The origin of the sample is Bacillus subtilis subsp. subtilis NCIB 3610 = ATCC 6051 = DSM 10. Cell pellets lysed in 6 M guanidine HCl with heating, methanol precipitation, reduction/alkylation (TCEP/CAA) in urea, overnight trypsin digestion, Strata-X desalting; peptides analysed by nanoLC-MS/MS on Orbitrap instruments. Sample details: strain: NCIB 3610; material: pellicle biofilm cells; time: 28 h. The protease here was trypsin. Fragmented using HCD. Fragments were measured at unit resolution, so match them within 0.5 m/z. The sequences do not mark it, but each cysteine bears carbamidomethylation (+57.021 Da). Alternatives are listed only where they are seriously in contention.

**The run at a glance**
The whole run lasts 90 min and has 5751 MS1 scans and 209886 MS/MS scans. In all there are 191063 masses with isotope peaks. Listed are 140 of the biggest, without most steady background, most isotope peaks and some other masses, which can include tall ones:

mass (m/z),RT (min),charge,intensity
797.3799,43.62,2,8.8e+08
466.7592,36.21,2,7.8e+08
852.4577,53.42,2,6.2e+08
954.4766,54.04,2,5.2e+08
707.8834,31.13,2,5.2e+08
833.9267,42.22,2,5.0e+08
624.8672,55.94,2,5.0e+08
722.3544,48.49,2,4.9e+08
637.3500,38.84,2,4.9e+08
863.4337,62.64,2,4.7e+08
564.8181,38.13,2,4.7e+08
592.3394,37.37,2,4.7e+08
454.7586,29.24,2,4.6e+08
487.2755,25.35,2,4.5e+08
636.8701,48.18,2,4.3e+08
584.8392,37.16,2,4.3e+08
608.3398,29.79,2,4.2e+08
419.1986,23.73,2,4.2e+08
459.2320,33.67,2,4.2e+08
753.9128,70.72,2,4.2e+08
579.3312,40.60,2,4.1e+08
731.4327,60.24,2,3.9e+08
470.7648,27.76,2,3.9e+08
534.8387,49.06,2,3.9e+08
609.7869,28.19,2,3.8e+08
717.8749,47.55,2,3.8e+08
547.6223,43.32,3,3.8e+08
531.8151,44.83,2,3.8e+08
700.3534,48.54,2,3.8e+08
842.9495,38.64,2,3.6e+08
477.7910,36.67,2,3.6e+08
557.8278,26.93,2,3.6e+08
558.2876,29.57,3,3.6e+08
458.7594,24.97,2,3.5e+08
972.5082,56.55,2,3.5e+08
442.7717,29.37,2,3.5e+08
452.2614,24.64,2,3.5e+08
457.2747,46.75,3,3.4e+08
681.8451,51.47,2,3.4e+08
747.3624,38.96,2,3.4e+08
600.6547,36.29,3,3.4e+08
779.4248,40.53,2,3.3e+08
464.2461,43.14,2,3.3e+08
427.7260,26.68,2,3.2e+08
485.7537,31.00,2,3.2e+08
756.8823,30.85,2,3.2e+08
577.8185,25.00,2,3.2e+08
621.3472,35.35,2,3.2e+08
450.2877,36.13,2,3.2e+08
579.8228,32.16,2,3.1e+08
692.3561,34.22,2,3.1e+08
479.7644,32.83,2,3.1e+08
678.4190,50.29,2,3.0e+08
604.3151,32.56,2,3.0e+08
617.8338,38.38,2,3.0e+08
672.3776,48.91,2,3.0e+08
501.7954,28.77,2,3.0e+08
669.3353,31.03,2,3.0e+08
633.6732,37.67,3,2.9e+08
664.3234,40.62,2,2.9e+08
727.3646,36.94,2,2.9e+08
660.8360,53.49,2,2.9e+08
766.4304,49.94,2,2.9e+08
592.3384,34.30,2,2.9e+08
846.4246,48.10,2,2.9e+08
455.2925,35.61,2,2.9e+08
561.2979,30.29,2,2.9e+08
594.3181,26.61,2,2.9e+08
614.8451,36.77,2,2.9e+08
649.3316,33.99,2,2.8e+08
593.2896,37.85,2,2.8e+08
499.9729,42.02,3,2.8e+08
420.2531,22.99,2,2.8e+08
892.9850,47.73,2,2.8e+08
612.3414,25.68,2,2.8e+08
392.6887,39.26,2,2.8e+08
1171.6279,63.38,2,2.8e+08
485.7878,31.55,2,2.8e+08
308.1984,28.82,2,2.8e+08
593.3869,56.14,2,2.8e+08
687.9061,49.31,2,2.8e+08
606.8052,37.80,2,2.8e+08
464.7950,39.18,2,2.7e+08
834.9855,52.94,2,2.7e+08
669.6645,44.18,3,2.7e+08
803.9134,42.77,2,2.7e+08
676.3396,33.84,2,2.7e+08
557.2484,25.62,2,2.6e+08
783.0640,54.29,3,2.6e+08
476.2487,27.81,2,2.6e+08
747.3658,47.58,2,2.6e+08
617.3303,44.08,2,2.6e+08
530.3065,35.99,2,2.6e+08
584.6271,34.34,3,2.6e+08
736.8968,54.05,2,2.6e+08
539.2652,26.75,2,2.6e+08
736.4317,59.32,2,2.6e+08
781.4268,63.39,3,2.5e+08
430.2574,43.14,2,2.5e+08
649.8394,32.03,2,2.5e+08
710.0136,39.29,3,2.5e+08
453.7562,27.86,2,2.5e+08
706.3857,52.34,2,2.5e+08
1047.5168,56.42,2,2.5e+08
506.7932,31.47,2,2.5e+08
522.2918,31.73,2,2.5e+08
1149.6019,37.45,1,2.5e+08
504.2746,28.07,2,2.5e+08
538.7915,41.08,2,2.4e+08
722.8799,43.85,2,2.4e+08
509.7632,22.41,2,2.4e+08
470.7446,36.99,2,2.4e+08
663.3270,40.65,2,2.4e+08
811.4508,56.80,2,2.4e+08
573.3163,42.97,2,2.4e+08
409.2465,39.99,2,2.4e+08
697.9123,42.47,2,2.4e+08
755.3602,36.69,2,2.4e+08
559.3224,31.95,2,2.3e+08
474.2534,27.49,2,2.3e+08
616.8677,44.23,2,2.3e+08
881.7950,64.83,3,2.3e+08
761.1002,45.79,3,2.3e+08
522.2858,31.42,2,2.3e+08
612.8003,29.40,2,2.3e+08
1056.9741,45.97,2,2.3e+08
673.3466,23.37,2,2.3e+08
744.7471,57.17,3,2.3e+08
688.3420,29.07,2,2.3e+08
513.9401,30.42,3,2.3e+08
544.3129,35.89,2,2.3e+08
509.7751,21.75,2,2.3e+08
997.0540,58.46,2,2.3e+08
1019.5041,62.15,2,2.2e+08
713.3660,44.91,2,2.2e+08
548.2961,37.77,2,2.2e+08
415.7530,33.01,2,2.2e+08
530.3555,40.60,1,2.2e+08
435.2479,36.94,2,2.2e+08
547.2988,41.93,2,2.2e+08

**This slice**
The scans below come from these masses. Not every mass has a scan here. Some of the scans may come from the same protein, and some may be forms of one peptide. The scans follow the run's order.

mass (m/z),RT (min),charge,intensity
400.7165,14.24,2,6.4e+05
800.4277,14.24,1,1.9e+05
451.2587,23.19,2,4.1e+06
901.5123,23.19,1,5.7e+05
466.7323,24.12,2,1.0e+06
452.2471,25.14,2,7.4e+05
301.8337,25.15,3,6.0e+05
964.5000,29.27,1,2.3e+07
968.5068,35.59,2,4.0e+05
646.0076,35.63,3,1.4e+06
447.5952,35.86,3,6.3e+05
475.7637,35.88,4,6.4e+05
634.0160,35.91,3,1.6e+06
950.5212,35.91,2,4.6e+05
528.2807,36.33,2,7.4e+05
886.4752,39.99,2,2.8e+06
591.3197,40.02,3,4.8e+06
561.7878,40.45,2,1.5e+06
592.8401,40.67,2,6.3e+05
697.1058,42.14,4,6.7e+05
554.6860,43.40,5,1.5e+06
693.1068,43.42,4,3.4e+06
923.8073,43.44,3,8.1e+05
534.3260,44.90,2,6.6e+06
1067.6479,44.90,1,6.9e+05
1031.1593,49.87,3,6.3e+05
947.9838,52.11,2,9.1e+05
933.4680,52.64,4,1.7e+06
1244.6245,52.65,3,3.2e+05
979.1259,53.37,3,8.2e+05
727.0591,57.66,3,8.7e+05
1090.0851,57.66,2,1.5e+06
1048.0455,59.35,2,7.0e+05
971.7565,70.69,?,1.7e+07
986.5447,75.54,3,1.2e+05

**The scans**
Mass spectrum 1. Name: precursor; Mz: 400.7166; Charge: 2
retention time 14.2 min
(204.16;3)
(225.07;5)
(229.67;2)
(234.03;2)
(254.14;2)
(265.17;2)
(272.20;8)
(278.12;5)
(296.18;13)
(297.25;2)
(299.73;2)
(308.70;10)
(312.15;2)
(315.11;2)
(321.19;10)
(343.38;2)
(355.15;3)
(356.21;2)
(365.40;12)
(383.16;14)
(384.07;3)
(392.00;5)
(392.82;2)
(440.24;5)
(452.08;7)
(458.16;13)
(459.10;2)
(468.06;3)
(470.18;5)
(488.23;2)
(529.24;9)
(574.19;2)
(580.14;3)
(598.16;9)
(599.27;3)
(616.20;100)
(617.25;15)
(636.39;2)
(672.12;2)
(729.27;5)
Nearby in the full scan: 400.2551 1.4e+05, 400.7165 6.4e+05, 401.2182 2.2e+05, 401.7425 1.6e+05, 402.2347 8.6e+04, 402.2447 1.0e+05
Ions assigned:
616.20 y6
617.25 y6 M+1
458.16 y4
365.40 y7(2+)
321.19 y3
308.70 y6(2+)
529.24 y5
598.16 y6-H2O
272.20 b3
440.24 y4-H2O
729.27 y7
265.17 y5(2+)
254.14 b3-H2O
234.03 y2
459.10 y4 M+1
Call: AISAHSSK (confidence 0.99)
From: Uncharacterized protein YpbS (ypbS, P54160)

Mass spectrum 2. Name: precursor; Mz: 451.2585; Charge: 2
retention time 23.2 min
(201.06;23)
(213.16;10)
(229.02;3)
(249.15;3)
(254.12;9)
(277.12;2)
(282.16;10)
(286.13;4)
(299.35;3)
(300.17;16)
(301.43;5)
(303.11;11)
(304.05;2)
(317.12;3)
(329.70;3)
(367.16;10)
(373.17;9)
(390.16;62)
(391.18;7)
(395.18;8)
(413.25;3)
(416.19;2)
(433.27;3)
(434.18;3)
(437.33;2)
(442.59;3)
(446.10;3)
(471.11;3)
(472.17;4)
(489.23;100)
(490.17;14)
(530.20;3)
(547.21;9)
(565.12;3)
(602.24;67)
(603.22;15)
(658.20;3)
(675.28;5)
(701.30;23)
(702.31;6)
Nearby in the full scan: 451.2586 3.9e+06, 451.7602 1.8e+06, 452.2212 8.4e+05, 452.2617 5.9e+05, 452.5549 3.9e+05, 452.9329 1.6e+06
Ions assigned:
489.23 y5
602.24 y6
390.16 y4
201.06 b2
701.30 y7
300.17 b3
603.22 y6 M+1
490.17 y5 M+1
303.11 y3
282.16 b3-H2O
373.17 y4-NH3
395.18 b4-H2O
391.18 y4 M+1
702.31 y7 M+1
286.13 y3-NH3
472.17 y5-NH3
413.25 b4
229.02 y2-NH3
Call: EAVIVSGAR (confidence 0.99)
From: 3-ketoacyl-CoA thiolase (fadA, O32177)

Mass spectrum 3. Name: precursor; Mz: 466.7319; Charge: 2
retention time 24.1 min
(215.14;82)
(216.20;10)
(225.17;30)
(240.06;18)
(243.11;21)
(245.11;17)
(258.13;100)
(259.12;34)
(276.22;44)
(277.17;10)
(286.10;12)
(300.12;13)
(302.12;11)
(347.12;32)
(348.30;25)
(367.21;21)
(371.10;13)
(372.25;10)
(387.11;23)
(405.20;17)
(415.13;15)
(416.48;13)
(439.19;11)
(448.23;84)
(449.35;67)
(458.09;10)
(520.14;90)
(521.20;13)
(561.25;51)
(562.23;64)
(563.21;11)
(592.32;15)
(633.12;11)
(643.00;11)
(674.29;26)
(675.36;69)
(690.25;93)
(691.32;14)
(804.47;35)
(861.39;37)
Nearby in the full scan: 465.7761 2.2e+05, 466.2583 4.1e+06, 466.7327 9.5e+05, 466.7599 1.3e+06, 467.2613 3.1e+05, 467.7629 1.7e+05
Ions assigned:
690.25 y6
520.14 y4
215.14 a2
276.22 y2
225.17 b2-H2O
387.11 y3-H2O
243.11 b2
405.20 y3
691.32 y6 M+1
521.20 y4 M+1
300.12 b3
633.12 y5
Call: ELGIDEEK (confidence 0.99)
From: 3-ketoacyl-CoA thiolase (fadA, O32177)

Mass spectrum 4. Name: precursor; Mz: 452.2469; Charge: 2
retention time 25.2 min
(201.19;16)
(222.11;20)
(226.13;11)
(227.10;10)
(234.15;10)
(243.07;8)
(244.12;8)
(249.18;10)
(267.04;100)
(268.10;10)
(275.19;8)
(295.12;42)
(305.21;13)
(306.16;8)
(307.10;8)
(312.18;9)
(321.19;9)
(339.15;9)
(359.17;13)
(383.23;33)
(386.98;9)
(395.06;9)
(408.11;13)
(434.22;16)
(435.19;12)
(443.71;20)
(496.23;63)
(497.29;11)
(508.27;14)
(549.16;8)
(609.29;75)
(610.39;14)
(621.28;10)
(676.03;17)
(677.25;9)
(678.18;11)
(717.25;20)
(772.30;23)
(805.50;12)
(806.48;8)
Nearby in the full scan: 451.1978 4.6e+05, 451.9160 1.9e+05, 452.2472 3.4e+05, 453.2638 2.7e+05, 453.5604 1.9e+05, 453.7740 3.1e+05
Ions assigned:
267.04 a2
609.29 y5
496.23 y4
295.12 b2
383.23 y3
772.30 y6
610.39 y5 M+1
305.21 y5(2+)
408.11 b3
497.29 y4 M+1
312.18 y2
Call: MYIIAHR (confidence 0.99)
From: Putative glycerophosphodiester phosphodiesterase YhdW (yhdW, O07592)

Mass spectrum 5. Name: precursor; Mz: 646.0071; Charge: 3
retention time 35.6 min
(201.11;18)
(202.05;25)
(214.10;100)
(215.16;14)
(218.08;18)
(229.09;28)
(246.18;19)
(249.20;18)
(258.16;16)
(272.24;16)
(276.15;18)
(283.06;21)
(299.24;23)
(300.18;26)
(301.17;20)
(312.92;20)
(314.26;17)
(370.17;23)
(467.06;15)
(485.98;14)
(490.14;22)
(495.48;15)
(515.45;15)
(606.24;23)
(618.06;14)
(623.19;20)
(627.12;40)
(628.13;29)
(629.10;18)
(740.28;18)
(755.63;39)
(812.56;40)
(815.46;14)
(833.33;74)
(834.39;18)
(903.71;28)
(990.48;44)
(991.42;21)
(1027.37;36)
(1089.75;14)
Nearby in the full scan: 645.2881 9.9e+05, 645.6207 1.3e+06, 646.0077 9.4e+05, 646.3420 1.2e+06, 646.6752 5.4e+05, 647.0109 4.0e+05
Ions assigned:
214.10 b2
833.33 y8
812.56 y17(2+)
755.63 y16(2+)
1027.37 y10
606.24 y12(2+) or y6-NH3
623.19 y6
834.39 y8 M+1
467.06 b5-NH3
Call: VNVNGGAIALGHPLGCTGTK (confidence 0.90)
From: 3-ketoacyl-CoA thiolase (fadA, O32177)

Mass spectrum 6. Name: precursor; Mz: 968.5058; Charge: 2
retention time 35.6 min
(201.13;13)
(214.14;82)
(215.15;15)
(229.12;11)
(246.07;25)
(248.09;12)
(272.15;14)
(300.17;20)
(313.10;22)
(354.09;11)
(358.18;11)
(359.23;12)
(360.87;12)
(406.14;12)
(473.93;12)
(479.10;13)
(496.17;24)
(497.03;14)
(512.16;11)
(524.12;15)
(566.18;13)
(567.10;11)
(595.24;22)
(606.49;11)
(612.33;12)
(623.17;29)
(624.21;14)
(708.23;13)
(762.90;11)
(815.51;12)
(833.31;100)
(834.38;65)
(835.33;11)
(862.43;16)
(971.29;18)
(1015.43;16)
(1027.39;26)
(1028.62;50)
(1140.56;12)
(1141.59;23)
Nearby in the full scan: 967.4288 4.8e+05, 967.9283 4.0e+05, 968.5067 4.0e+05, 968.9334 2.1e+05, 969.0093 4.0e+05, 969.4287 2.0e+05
The same neutral mass as scan 5, in a different charge state and at about the same time. The peaks in common include that scan's b2, y6, y8 and y10.
Ions assigned:
833.31 y8
214.14 b2
834.38 y8 M+1
623.17 y6
1027.39 y10
313.10 b3
595.24 b7-NH3
524.12 b6-NH3
624.21 y6 M+1
566.18 y5
708.23 b8-NH3
1140.56 y11
406.14 y4
248.09 y2
612.33 b7
606.49 y12(2+)
Call: VNVNGGAIALGHPLGCTGTK (confidence 0.99)
From: 3-ketoacyl-CoA thiolase (fadA, O32177)

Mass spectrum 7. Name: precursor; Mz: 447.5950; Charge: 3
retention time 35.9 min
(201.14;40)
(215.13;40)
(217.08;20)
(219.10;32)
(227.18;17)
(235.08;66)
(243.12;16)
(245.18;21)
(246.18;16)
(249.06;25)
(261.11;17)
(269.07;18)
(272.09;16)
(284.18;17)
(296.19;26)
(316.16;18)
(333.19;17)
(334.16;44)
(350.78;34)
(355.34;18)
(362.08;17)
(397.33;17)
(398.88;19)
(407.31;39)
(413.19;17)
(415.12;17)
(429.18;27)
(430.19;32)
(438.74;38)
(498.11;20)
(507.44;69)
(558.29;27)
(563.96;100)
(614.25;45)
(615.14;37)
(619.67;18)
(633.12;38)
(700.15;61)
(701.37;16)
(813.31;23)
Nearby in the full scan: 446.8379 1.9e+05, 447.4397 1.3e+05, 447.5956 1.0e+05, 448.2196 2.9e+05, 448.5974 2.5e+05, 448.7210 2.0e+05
Ions assigned:
563.96 y9(2+)
507.44 y8(2+)
700.15 y5
614.25 y10(2+)
215.13 b2
407.31 y6(2+)
350.78 y5(2+)
813.31 y6
415.12 b4
272.09 y6(3+)
Call: LTLSLIHEMKR (confidence 0.99)
From: 3-ketoacyl-CoA thiolase (fadA, O32177)

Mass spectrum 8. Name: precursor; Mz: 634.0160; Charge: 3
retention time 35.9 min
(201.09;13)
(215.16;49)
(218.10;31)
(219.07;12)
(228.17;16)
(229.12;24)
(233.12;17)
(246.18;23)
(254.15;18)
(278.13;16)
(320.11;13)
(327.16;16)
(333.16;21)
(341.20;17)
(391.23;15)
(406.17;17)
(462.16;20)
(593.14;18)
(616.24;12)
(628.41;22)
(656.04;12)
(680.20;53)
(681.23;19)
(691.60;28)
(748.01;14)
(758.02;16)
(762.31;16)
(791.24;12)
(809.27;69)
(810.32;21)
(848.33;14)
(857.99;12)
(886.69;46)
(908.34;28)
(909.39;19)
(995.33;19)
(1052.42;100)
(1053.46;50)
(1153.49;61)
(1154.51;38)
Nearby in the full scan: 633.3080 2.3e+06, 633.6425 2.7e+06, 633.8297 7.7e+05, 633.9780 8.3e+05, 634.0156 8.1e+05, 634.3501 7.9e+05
Ions assigned:
886.69 y17(2+)
691.60 b14(2+)
229.12 b5(2+) or y2-NH3
246.18 y2
628.41 parent-H2O(3+)
406.17 y3
228.17 y2-H2O
758.02 y14(2+)
748.01 b15(2+)
656.04 b13(2+)
857.99 y16(2+)
Call: KGSLATVRPDDLGAICVK (confidence 0.90)
From: 3-ketoacyl-CoA thiolase (fadA, O32177)

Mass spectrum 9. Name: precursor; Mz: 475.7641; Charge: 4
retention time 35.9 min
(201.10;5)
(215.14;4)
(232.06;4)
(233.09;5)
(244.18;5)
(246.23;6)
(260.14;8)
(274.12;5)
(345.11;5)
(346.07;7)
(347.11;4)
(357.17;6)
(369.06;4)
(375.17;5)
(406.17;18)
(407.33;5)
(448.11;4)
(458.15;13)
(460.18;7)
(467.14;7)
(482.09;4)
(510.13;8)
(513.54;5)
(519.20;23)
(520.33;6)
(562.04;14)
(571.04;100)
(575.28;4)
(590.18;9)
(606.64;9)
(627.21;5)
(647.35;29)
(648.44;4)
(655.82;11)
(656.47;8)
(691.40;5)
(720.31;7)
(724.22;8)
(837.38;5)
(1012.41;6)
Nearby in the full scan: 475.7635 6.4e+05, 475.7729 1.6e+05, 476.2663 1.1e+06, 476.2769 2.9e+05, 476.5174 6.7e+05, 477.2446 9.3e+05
Same neutral mass as scan 8, in a different charge state and at about the same time. The peaks in common include scan 8's b13(2+), b14(2+), y2 and y3.
Ions assigned:
571.04 b11(2+)
647.35 y6
519.20 y4
406.17 y3
562.04 b11-H2O(2+)
655.82 b13(2+)
590.18 y5
260.14 y4(2+)
246.23 y2
520.33 y4 M+1
513.54 b10(2+)
691.40 b14(2+)
627.21 b12(2+)
648.44 y6 M+1
Call: KGSLATVRPDDLGAICVK (confidence 0.99)
From: 3-ketoacyl-CoA thiolase (fadA, O32177)

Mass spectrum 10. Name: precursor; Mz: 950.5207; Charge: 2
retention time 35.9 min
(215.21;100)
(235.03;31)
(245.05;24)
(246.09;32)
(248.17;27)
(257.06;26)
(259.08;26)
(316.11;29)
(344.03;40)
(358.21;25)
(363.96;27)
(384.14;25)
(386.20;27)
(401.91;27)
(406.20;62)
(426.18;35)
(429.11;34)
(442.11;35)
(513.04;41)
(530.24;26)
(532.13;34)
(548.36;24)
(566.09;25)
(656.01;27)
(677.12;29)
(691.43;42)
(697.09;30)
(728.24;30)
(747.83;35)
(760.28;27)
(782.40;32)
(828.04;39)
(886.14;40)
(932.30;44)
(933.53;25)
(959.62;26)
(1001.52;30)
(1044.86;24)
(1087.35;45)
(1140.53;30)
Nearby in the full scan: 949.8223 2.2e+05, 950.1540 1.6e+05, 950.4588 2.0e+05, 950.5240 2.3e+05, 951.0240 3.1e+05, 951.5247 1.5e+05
The same neutral mass as scan 9, at another charge and at about the same time. Shared peaks include that scan's b13(2+), b14(2+), y2 and y3.
Ions assigned:
406.20 y3
1087.35 y10
691.43 b14(2+)
828.04 b16(2+)
747.83 b15(2+)
246.09 y2
1140.53 b11
760.28 y7
386.20 b4
656.01 b13(2+)
530.24 a6
358.21 a4
245.05 a3
Call: KGSLATVRPDDLGAICVK (confidence 0.99)
From: 3-ketoacyl-CoA thiolase (fadA, O32177)

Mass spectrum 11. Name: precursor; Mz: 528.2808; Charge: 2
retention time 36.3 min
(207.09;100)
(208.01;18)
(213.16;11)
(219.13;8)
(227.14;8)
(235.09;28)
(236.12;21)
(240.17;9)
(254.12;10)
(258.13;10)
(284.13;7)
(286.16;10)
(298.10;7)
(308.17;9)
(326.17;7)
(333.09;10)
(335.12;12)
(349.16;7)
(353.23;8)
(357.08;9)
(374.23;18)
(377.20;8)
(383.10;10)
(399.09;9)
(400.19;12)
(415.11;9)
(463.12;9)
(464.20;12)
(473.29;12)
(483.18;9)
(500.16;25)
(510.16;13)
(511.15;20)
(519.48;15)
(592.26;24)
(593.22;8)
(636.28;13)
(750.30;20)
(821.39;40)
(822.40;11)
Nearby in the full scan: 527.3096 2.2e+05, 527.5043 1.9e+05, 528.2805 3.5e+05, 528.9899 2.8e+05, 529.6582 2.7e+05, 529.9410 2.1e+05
Ions assigned:
207.09 a2
821.39 y7
235.09 b2
750.30 y6
374.23 y3
519.48 parent-H2O(2+)
636.28 y5
473.29 y4
822.40 y7 M+1
Call: SFANYVNIK (confidence 0.99)
From: Putative glycerophosphodiester phosphodiesterase YhdW (yhdW, O07592)

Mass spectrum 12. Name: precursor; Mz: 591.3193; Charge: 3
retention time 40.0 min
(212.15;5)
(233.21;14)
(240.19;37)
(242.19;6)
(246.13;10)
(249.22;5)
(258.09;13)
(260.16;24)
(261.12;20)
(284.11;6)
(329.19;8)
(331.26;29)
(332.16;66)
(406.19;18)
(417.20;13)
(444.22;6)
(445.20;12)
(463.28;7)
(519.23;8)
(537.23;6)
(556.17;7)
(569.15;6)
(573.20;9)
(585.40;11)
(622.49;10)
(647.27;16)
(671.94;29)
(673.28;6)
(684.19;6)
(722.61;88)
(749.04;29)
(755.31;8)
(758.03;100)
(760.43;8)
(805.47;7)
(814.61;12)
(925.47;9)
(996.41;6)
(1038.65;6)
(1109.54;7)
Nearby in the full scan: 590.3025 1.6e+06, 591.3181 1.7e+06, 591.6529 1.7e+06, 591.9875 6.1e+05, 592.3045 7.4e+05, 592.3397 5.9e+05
Compared with scan 8, this peptide measures about 128.09 Da lighter. Recurring here: scan 8's y2, y3 and y14(2+).
Ions assigned:
758.03 y14(2+)
722.61 y13(2+)
240.19 b3-H2O
671.94 y12(2+)
749.04 y14-H2O(2+)
260.16 y4(2+)
406.19 y3
647.27 y6
258.09 b3
814.61 y15(2+)
585.40 parent-H2O(3+)
622.49 y11(2+)
246.13 y2
573.20 y5-NH3
760.43 y7
519.23 y4
329.19 b4
805.47 y15-H2O(2+)
Call: GSLATVRPDDLGAICVK (confidence 0.99)
From: 3-ketoacyl-CoA thiolase (fadA, O32177)

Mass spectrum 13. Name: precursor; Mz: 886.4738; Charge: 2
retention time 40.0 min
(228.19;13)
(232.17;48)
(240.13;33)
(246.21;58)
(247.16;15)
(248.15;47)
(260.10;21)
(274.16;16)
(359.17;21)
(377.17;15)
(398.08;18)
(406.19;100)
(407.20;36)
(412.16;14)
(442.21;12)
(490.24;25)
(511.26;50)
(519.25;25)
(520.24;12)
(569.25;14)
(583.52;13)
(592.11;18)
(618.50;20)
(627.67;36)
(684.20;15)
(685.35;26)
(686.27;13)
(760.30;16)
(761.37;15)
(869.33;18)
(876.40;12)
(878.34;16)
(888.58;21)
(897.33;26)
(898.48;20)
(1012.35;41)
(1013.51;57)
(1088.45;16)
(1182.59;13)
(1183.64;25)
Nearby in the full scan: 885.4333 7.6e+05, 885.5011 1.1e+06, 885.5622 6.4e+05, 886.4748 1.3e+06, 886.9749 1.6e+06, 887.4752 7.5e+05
Same neutral mass as scan 12, at another charge and at about the same time. Recurring here: that scan's y2, y3, y4 and y7.
Ions assigned:
406.19 y3
246.21 y2
511.26 b6-H2O
1012.35 b10
407.20 y3 M+1
627.67 b13(2+)
240.13 b3-H2O
897.33 b9
685.35 b7
519.25 y4
760.30 y7
412.16 b5-H2O
1182.59 b12
228.19 y2-H2O
686.27 b7 M+1
Call: GSLATVRPDDLGAICVK (confidence 0.90)
From: 3-ketoacyl-CoA thiolase (fadA, O32177)

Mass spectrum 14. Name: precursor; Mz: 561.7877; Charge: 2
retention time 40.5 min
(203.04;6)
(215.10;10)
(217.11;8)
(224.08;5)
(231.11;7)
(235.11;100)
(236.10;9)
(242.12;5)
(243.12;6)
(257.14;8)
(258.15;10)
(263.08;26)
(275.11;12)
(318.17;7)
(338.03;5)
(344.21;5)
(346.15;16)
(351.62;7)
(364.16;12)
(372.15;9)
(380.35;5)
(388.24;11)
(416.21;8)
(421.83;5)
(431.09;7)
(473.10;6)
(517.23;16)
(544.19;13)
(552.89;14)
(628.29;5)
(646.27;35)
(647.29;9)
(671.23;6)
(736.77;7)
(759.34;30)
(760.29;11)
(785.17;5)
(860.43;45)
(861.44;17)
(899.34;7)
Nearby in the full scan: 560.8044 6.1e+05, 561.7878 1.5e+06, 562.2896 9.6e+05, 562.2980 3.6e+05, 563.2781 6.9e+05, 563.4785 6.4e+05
Ions assigned:
235.11 a2
860.43 y7
646.27 y5
759.34 y6
263.08 b2
861.44 y7 M+1
517.23 y4
346.15 b3-H2O
552.89 parent-H2O(2+)
275.11 y2
364.16 b3
760.29 y6 M+1
388.24 y3
258.15 y2-NH3
647.29 y5 M+1
257.14 y2-H2O
421.83 y7-H2O(2+)
380.35 y6(2+)
628.29 y5-H2O
Call: DFTLEELQK (confidence 0.99)
From: Putative glycerophosphodiester phosphodiesterase YhdW (yhdW, O07592)

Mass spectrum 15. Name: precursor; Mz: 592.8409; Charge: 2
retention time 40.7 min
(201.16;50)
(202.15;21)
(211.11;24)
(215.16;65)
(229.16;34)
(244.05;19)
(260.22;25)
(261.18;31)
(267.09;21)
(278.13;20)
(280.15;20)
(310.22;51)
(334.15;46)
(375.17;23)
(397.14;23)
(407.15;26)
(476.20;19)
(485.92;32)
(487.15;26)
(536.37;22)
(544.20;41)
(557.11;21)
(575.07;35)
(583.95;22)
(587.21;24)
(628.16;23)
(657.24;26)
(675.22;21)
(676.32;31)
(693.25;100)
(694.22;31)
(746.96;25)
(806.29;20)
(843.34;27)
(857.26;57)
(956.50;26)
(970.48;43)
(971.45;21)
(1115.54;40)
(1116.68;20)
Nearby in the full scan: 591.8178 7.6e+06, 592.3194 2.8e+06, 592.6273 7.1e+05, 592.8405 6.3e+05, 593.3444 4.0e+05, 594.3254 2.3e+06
Against scan 7, this peptide measures about 156.10 Da lighter. Shared peaks include scan 7's b2. Moved by the same mass, divided by the ion's charge: scan 7's y5 to 544.20 (y4 here), y6 to 657.24 (y5 here), y9(2+) to 485.92 (y8(2+) here), y10(2+) to 536.37 (y9(2+) here).
Ions assigned:
215.16 b2
857.26 y7
310.22 b3-H2O
970.48 y8
544.20 y4
485.92 y8(2+)
657.24 y5
407.15 y3
397.14 b4-H2O
536.37 y9(2+)
583.95 parent-H2O(2+)
971.45 y8 M+1
278.13 y2
Call: LTLSLIHEMK (confidence 0.99)
From: 3-ketoacyl-CoA thiolase (fadA, O32177)

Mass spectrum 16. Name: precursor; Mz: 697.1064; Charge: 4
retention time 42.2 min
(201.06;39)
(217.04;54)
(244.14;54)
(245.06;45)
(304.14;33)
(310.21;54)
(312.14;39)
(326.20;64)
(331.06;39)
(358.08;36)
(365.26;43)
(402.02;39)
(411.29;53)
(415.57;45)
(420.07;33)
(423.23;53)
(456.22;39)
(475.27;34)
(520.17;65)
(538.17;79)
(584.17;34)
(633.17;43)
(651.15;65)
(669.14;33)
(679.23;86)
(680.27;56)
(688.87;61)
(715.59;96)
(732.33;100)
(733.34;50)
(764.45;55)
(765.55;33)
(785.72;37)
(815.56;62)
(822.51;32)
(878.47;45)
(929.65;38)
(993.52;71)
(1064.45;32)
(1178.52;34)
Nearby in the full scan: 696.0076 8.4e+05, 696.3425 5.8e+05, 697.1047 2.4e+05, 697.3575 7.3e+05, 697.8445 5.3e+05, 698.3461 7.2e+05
Ions assigned:
732.33 b6
715.59 y12(2+)
520.17 y4 or b4
815.56 y14(2+)
423.23 y3
733.34 b6 M+1
633.17 b5
929.65 y16(2+)
Call: FKDEIVPVEVTVTEIGEDHKPM[Oxidation]EK (confidence 0.90)
From: 3-ketoacyl-CoA thiolase (fadA, O32177)

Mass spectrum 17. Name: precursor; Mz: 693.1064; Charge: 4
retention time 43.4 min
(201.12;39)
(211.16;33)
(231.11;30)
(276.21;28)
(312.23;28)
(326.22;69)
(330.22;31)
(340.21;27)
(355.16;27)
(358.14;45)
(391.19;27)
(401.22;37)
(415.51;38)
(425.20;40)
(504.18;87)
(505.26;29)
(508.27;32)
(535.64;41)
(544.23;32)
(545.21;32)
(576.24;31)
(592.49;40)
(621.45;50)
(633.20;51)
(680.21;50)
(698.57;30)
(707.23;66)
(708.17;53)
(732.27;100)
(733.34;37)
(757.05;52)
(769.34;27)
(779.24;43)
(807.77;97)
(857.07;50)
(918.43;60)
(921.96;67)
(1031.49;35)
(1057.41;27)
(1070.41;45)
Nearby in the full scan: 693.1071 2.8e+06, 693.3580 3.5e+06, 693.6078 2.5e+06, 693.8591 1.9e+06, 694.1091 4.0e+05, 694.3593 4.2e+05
Relative to scan 16, the neutral mass is about 16.00 Da lighter. Shared peaks include that scan's b5 and b6. Shifted by that mass, divided by the ion's charge: that scan's y12(2+) to 707.23, y14(2+) to 807.77.
Ions assigned:
732.27 b6
807.77 y14(2+)
504.18 y4
707.23 y12(2+)
757.05 y13(2+)
633.20 b5
857.07 y15(2+)
680.21 y18(3+)
1070.41 y9
733.34 b6 M+1
698.57 y12-H2O(2+) or y12-NH3(2+)
505.26 y4 M+1
276.21 y2 or b2
769.34 y6
391.19 b3
1057.41 b9
Call: FKDEIVPVEVTVTEIGEDHKPMEK (confidence 0.99)
From: 3-ketoacyl-CoA thiolase (fadA, O32177)

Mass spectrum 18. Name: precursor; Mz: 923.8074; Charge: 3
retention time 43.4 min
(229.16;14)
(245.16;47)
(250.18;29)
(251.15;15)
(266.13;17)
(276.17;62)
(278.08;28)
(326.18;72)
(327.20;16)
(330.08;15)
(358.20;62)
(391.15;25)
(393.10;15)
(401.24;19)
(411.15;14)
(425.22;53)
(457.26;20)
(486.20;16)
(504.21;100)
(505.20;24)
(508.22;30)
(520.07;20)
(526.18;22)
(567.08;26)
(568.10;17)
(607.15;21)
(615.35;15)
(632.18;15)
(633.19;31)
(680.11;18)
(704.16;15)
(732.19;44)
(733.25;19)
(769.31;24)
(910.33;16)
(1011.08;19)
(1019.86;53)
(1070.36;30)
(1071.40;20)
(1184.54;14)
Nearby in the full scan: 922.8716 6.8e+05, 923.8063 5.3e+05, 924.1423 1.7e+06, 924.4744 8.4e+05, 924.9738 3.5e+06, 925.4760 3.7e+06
The same neutral mass as scan 17, at another charge and at about the same time. Shared peaks include that scan's b3, b5, b6, y4, y6, y9 and y18(3+).
Ions assigned:
504.21 y4
276.17 y2 or b2
1019.86 y18(2+)
732.19 b6
633.19 b5
1070.36 y9
391.15 b3
505.20 y4 M+1
769.31 y6
1071.40 y9 M+1
520.07 b4
733.25 b6 M+1
680.11 y18(3+)
910.33 b8-H2O
486.20 y4-H2O
632.18 y5
615.35 b5-H2O or y5-NH3
Call: FKDEIVPVEVTVTEIGEDHKPMEK (confidence 0.90)
From: 3-ketoacyl-CoA thiolase (fadA, O32177)

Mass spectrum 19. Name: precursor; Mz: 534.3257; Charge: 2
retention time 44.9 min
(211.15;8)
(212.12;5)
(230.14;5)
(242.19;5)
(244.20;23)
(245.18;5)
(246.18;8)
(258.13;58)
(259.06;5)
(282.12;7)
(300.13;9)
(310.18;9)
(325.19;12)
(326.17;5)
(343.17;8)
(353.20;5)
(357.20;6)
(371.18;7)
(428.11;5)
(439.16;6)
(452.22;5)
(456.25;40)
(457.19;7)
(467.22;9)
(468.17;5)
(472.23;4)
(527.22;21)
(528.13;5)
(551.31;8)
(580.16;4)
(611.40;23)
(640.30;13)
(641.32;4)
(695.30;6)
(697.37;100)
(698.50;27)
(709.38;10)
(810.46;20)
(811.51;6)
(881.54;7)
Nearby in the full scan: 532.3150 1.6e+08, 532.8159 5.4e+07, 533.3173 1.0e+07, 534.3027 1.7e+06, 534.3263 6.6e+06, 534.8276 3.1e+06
Ions assigned:
697.37 y7
258.13 b3
456.25 y4
698.50 y7 M+1
527.22 y5
810.46 y8
640.30 y6
709.38 b8
246.18 y2
343.17 a4
371.18 b4
457.19 y4 M+1
881.54 y9
811.51 y8 M+1
439.16 y4-NH3
528.13 y5 M+1
230.14 a3
428.11 b5
353.20 b4-H2O
641.32 y6 M+1
Call: ADALGLAPLVK (confidence 0.99)
From: 3-ketoacyl-CoA thiolase (fadA, O32177)

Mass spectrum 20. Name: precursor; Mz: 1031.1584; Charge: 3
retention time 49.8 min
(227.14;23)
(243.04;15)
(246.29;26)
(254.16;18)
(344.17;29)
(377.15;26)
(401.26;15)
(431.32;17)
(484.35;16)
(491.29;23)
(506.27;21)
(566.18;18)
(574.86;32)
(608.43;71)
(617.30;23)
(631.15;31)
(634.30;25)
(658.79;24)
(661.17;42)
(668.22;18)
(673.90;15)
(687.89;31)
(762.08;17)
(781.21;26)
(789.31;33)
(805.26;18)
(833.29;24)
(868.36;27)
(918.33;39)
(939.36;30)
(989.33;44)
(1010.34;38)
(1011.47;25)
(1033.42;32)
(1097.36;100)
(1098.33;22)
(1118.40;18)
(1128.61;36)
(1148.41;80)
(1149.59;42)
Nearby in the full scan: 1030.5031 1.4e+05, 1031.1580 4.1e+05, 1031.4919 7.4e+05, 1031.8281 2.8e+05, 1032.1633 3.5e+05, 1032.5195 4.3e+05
Ions assigned:
1148.41 b11
608.43 y11(2+)
989.33 y9
661.17 y6
1149.59 b11 M+1
918.33 y8 or b9
789.31 y7
1033.42 b10
574.86 b11(2+)
631.15 b12(2+)
687.89 b13(2+)
939.36 b18(2+)
377.15 y3
246.29 y4(2+)
634.30 b6
658.79 y12(2+)
491.29 y4
1118.40 y10
805.26 b8
Call: RAGGYEGNIDDLIIGCATPEAEQGLNMAR (confidence 0.99)
From: 3-ketoacyl-CoA thiolase (fadA, O32177)

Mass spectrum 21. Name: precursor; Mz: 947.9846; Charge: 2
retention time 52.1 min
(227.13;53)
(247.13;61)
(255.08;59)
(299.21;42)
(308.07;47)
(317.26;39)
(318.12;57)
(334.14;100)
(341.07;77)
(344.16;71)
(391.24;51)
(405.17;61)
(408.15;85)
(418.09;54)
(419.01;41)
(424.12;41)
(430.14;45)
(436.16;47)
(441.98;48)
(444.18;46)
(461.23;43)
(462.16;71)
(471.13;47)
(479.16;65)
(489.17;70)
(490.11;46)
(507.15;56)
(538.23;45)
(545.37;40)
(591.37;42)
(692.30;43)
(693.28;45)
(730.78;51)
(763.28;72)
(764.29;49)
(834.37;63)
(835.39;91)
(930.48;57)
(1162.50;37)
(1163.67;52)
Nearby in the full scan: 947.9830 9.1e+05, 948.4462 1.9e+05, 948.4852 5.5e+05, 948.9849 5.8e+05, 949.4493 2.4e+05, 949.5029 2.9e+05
Ions assigned:
763.28 y7
489.17 b6-H2O
834.37 y8
255.08 b4-H2O
507.15 b6
418.09 b5-H2O
436.16 b5
430.14 y4
692.30 y6
299.21 y3-H2O
545.37 y5
317.26 y3
1162.50 y11
Call: GASGYAPENTIAAFDLAVK (confidence 0.99)
From: Putative glycerophosphodiester phosphodiesterase YhdW (yhdW, O07592)

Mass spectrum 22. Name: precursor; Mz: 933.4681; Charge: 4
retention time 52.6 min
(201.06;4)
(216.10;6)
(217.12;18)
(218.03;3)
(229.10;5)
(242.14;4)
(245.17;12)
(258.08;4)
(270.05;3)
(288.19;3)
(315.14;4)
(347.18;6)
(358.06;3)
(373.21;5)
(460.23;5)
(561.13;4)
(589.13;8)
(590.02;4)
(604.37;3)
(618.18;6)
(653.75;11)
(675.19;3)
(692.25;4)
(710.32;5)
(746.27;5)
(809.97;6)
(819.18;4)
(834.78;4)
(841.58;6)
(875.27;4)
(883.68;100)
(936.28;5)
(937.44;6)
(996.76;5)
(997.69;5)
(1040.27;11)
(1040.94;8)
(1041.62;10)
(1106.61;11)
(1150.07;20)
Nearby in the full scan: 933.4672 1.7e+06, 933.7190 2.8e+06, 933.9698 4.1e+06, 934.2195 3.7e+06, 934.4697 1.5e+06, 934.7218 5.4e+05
Ions assigned:
217.12 a2
245.17 b2
1106.61 y32(3+)
1040.27 y19(2+)
653.75 b14(2+)
589.13 b12(2+) or y16(3+)
347.18 y3
996.76 y18(2+)
746.27 b7-H2O
936.28 b9
460.23 y4
258.08 y2-H2O
358.06 b3
Call: IMLGAYDTAIAGGAESMSQVPMMGHVTRPNLALAEK (confidence 0.90)
From: 3-ketoacyl-CoA thiolase (fadA, O32177)

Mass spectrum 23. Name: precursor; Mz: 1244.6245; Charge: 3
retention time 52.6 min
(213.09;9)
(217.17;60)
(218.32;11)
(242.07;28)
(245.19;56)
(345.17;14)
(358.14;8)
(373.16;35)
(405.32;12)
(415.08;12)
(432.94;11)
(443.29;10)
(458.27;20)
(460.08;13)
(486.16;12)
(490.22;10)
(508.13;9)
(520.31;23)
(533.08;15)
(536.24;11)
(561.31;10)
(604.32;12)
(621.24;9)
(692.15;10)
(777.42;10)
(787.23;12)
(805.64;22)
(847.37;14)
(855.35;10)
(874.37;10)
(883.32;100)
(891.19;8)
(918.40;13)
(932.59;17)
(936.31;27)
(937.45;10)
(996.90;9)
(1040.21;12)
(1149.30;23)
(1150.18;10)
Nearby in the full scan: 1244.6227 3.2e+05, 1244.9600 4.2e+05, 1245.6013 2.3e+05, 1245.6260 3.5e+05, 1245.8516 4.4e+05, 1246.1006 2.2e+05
Ions assigned:
883.32 y16(2+)
217.17 a2
245.19 b2
936.31 b9
1149.30 y21(2+)
932.59 y17(2+) or y27(3+)
847.37 b8-H2O
460.08 y4
918.40 b9-H2O
415.08 b4
1040.21 y19(2+)
486.16 b5
855.35 y8
937.45 b9 M+1
621.24 a6
996.90 y18(2+)
358.14 b3
Call: IMLGAYDTAIAGGAESMSQVPMMGHVTRPNLALAEK picked at isotope +1 (confidence 0.90)
From: 3-ketoacyl-CoA thiolase (fadA, O32177)

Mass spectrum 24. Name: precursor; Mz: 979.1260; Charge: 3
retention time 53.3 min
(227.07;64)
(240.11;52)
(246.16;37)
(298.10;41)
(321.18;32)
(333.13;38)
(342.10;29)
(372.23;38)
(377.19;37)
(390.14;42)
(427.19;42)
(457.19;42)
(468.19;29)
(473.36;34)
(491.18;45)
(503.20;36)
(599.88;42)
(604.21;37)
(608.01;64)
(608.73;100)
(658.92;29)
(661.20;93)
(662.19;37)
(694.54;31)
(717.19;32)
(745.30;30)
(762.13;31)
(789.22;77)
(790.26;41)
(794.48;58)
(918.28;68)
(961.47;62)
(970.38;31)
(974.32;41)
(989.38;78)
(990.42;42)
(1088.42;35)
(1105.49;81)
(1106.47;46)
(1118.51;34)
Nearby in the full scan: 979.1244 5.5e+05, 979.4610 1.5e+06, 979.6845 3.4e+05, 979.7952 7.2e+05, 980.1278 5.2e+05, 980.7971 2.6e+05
Against scan 20, the neutral mass is about 156.10 Da lighter. The peaks in common include scan 20's y3, y4, y6, y7, y9, y10 and y12(2+).
Ions assigned:
661.20 y6
1105.49 b11
989.38 y9
789.22 y7
918.28 y8
1106.47 b11 M+1
491.18 y4
990.42 y9 M+1
790.26 y7 M+1
974.32 b19(2+) or b10-H2O
662.19 y6 M+1
246.16 y2
377.19 y3
604.21 y5
1118.51 y10
694.54 y13(2+) or b14(2+)
762.13 b8
745.30 b8-NH3
658.92 y12(2+)
Call: AGGYEGNIDDLIIGCATPEAEQGLNMAR (confidence 0.99)
From: 3-ketoacyl-CoA thiolase (fadA, O32177)

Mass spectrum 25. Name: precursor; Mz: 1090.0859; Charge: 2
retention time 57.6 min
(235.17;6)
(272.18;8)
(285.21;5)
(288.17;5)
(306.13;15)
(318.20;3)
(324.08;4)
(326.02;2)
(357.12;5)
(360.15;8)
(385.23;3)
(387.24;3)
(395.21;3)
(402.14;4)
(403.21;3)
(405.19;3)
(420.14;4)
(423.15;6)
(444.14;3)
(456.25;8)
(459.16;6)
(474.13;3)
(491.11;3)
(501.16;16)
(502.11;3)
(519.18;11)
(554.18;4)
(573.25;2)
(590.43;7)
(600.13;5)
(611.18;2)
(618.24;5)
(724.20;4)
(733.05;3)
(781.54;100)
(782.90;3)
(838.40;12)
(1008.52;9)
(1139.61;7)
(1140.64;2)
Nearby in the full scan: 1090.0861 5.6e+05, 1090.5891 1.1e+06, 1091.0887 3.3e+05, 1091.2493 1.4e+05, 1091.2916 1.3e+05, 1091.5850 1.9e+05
Ions assigned:
781.54 y7 or y15(2+)
501.16 b6-H2O
306.13 b3
838.40 y8
519.18 b6
1008.52 y10
272.18 y2
456.25 y4
590.43 a7
1139.61 y11
235.17 b2
618.24 b7
288.17 b3-H2O
502.11 b6-H2O M+1
733.05 y14(2+)
405.19 b4
385.23 y3
387.24 b4-H2O
444.14 b5-H2O
1140.64 y11 M+1
Call: SFAVGGVPPEVMGIGPVEAIPR (confidence 0.99)
From: 3-ketoacyl-CoA thiolase (fadA, O32177)

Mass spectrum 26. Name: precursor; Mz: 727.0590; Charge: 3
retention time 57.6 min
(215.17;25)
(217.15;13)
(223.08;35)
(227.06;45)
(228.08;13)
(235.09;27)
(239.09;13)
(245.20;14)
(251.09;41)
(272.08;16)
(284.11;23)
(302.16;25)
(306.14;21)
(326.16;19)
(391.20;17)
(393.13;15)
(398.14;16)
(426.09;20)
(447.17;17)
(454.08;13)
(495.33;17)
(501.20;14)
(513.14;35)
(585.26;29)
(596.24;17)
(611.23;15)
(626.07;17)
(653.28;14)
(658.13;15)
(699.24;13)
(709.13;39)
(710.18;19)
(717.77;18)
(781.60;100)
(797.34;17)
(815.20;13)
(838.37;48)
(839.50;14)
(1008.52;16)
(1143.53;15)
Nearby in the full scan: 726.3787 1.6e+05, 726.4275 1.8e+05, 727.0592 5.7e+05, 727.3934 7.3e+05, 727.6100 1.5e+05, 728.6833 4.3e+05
The same neutral mass as scan 25, in a different charge state and at about the same time. Shared peaks include scan 25's b2, b3, y2, y8 and y10.
Ions assigned:
781.60 y15(2+)
838.37 y8
585.26 y5
235.09 b2
306.14 b3
391.20 y7(2+)
1008.52 y10
272.08 y2
839.50 y8 M+1
501.20 b6-H2O
217.15 b2-H2O
Call: SFAVGGVPPEVMGIGPVEAIPR (confidence 0.90)
From: 3-ketoacyl-CoA thiolase (fadA, O32177)

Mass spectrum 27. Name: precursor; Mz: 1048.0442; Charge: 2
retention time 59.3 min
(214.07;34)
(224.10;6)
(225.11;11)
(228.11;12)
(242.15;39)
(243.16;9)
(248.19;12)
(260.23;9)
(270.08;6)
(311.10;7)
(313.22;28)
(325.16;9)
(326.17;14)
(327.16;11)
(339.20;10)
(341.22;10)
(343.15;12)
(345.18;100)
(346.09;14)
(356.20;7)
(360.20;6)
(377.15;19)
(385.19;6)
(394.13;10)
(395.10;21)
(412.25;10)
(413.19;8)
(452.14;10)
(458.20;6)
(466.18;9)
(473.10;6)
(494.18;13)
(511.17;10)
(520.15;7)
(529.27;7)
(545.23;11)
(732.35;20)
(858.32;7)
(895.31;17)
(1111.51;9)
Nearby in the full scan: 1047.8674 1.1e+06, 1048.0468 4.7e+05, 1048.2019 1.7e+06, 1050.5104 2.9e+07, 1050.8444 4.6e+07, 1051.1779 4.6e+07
Ions assigned:
242.15 b2
214.07 a2
313.22 b3
732.35 y6
895.31 y7
225.11 b2-NH3
1111.51 y9
260.23 y2
356.20 y3-NH3
473.10 a5
224.10 b2-H2O
Call: LQAMGVDGIVTDYPDFIIK (confidence 0.90)
From: Putative glycerophosphodiester phosphodiesterase YhdW (yhdW, O07592)

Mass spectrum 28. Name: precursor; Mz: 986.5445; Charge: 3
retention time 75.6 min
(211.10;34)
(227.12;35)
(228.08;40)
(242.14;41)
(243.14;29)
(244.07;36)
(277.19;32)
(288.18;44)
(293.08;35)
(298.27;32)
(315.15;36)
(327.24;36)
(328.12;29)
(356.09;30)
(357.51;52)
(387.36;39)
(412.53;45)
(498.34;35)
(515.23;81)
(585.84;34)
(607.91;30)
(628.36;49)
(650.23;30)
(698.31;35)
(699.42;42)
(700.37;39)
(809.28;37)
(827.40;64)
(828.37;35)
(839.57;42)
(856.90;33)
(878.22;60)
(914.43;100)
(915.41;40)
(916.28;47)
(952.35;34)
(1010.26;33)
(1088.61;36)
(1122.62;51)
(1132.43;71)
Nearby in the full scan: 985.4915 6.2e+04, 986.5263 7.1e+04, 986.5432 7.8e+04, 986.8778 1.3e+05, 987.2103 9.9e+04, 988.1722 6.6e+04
Ions assigned:
914.43 y8
515.23 y4
1132.43 y10
827.40 y7
878.22 b16(2+)
1122.62 b11
628.36 y5
288.18 y2
699.42 y6
839.57 b8
242.14 b3
915.41 y8 M+1
387.36 y3
828.37 y7 M+1
952.35 b9
Call: LAGLQLQDIGLFELNEAFASQAIQVIR (confidence 0.90)
From: 3-ketoacyl-CoA thiolase (fadA, O32177)

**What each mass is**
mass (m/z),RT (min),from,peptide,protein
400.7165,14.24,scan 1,AISAHSSK,ypbS
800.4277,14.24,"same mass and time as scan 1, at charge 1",AISAHSSK,ypbS
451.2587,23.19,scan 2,EAVIVSGAR,fadA
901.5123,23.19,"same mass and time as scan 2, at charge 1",EAVIVSGAR,fadA
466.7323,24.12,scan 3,ELGIDEEK,fadA
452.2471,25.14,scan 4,MYIIAHR,yhdW
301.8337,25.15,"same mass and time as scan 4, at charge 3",MYIIAHR,yhdW
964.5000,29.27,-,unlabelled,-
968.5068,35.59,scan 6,VNVNGGAIALGHPLGCTGTK,fadA
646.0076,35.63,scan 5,VNVNGGAIALGHPLGCTGTK,fadA
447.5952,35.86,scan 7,LTLSLIHEMKR,fadA
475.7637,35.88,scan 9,KGSLATVRPDDLGAICVK,fadA
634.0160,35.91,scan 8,KGSLATVRPDDLGAICVK,fadA
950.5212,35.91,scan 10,KGSLATVRPDDLGAICVK,fadA
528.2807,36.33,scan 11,SFANYVNIK,yhdW
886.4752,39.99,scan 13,GSLATVRPDDLGAICVK,fadA
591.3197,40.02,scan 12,GSLATVRPDDLGAICVK,fadA
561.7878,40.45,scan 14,DFTLEELQK,yhdW
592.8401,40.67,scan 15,LTLSLIHEMK,fadA
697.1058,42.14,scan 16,FKDEIVPVEVTVTEIGEDHKPM[Oxidation]EK,fadA
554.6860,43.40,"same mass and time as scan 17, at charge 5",FKDEIVPVEVTVTEIGEDHKPMEK,fadA
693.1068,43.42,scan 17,FKDEIVPVEVTVTEIGEDHKPMEK,fadA
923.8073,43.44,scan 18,FKDEIVPVEVTVTEIGEDHKPMEK,fadA
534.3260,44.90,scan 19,ADALGLAPLVK,fadA
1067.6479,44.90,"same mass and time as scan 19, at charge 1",ADALGLAPLVK,fadA
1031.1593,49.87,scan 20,RAGGYEGNIDDLIIGCATPEAEQGLNMAR,fadA
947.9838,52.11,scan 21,GASGYAPENTIAAFDLAVK,yhdW
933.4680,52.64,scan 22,IMLGAYDTAIAGGAESMSQVPMMGHVTRPNLALAEK,fadA
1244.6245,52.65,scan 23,IMLGAYDTAIAGGAESMSQVPMMGHVTRPNLALAEK picked at isotope +1,fadA
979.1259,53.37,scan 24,AGGYEGNIDDLIIGCATPEAEQGLNMAR,fadA
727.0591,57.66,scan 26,SFAVGGVPPEVMGIGPVEAIPR,fadA
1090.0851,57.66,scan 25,SFAVGGVPPEVMGIGPVEAIPR,fadA
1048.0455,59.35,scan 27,LQAMGVDGIVTDYPDFIIK,yhdW
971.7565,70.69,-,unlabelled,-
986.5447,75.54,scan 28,LAGLQLQDIGLFELNEAFASQAIQVIR,fadA

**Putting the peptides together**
- Scans 2, 3, 5, 6, 7, 8, 9, 10, 12, 13, 15, 16, 17, 18, 19, 20, 22, 23, 24, 25, 26 and 28: 14 peptides of 3-ketoacyl-CoA thiolase (fadA, O32177). These scans cover residues 3-11, 19-36, 41-69, 104-139, 185-208, 263-273, 276-297 and 301-366 of its 391 residues.
- Scans 4, 11, 14, 21 and 27: 5 peptides of Putative glycerophosphodiester phosphodiesterase YhdW (yhdW, O07592). These scans cover residues 1-26, 64-72, 177-185 and 218-236 of its 243 residues.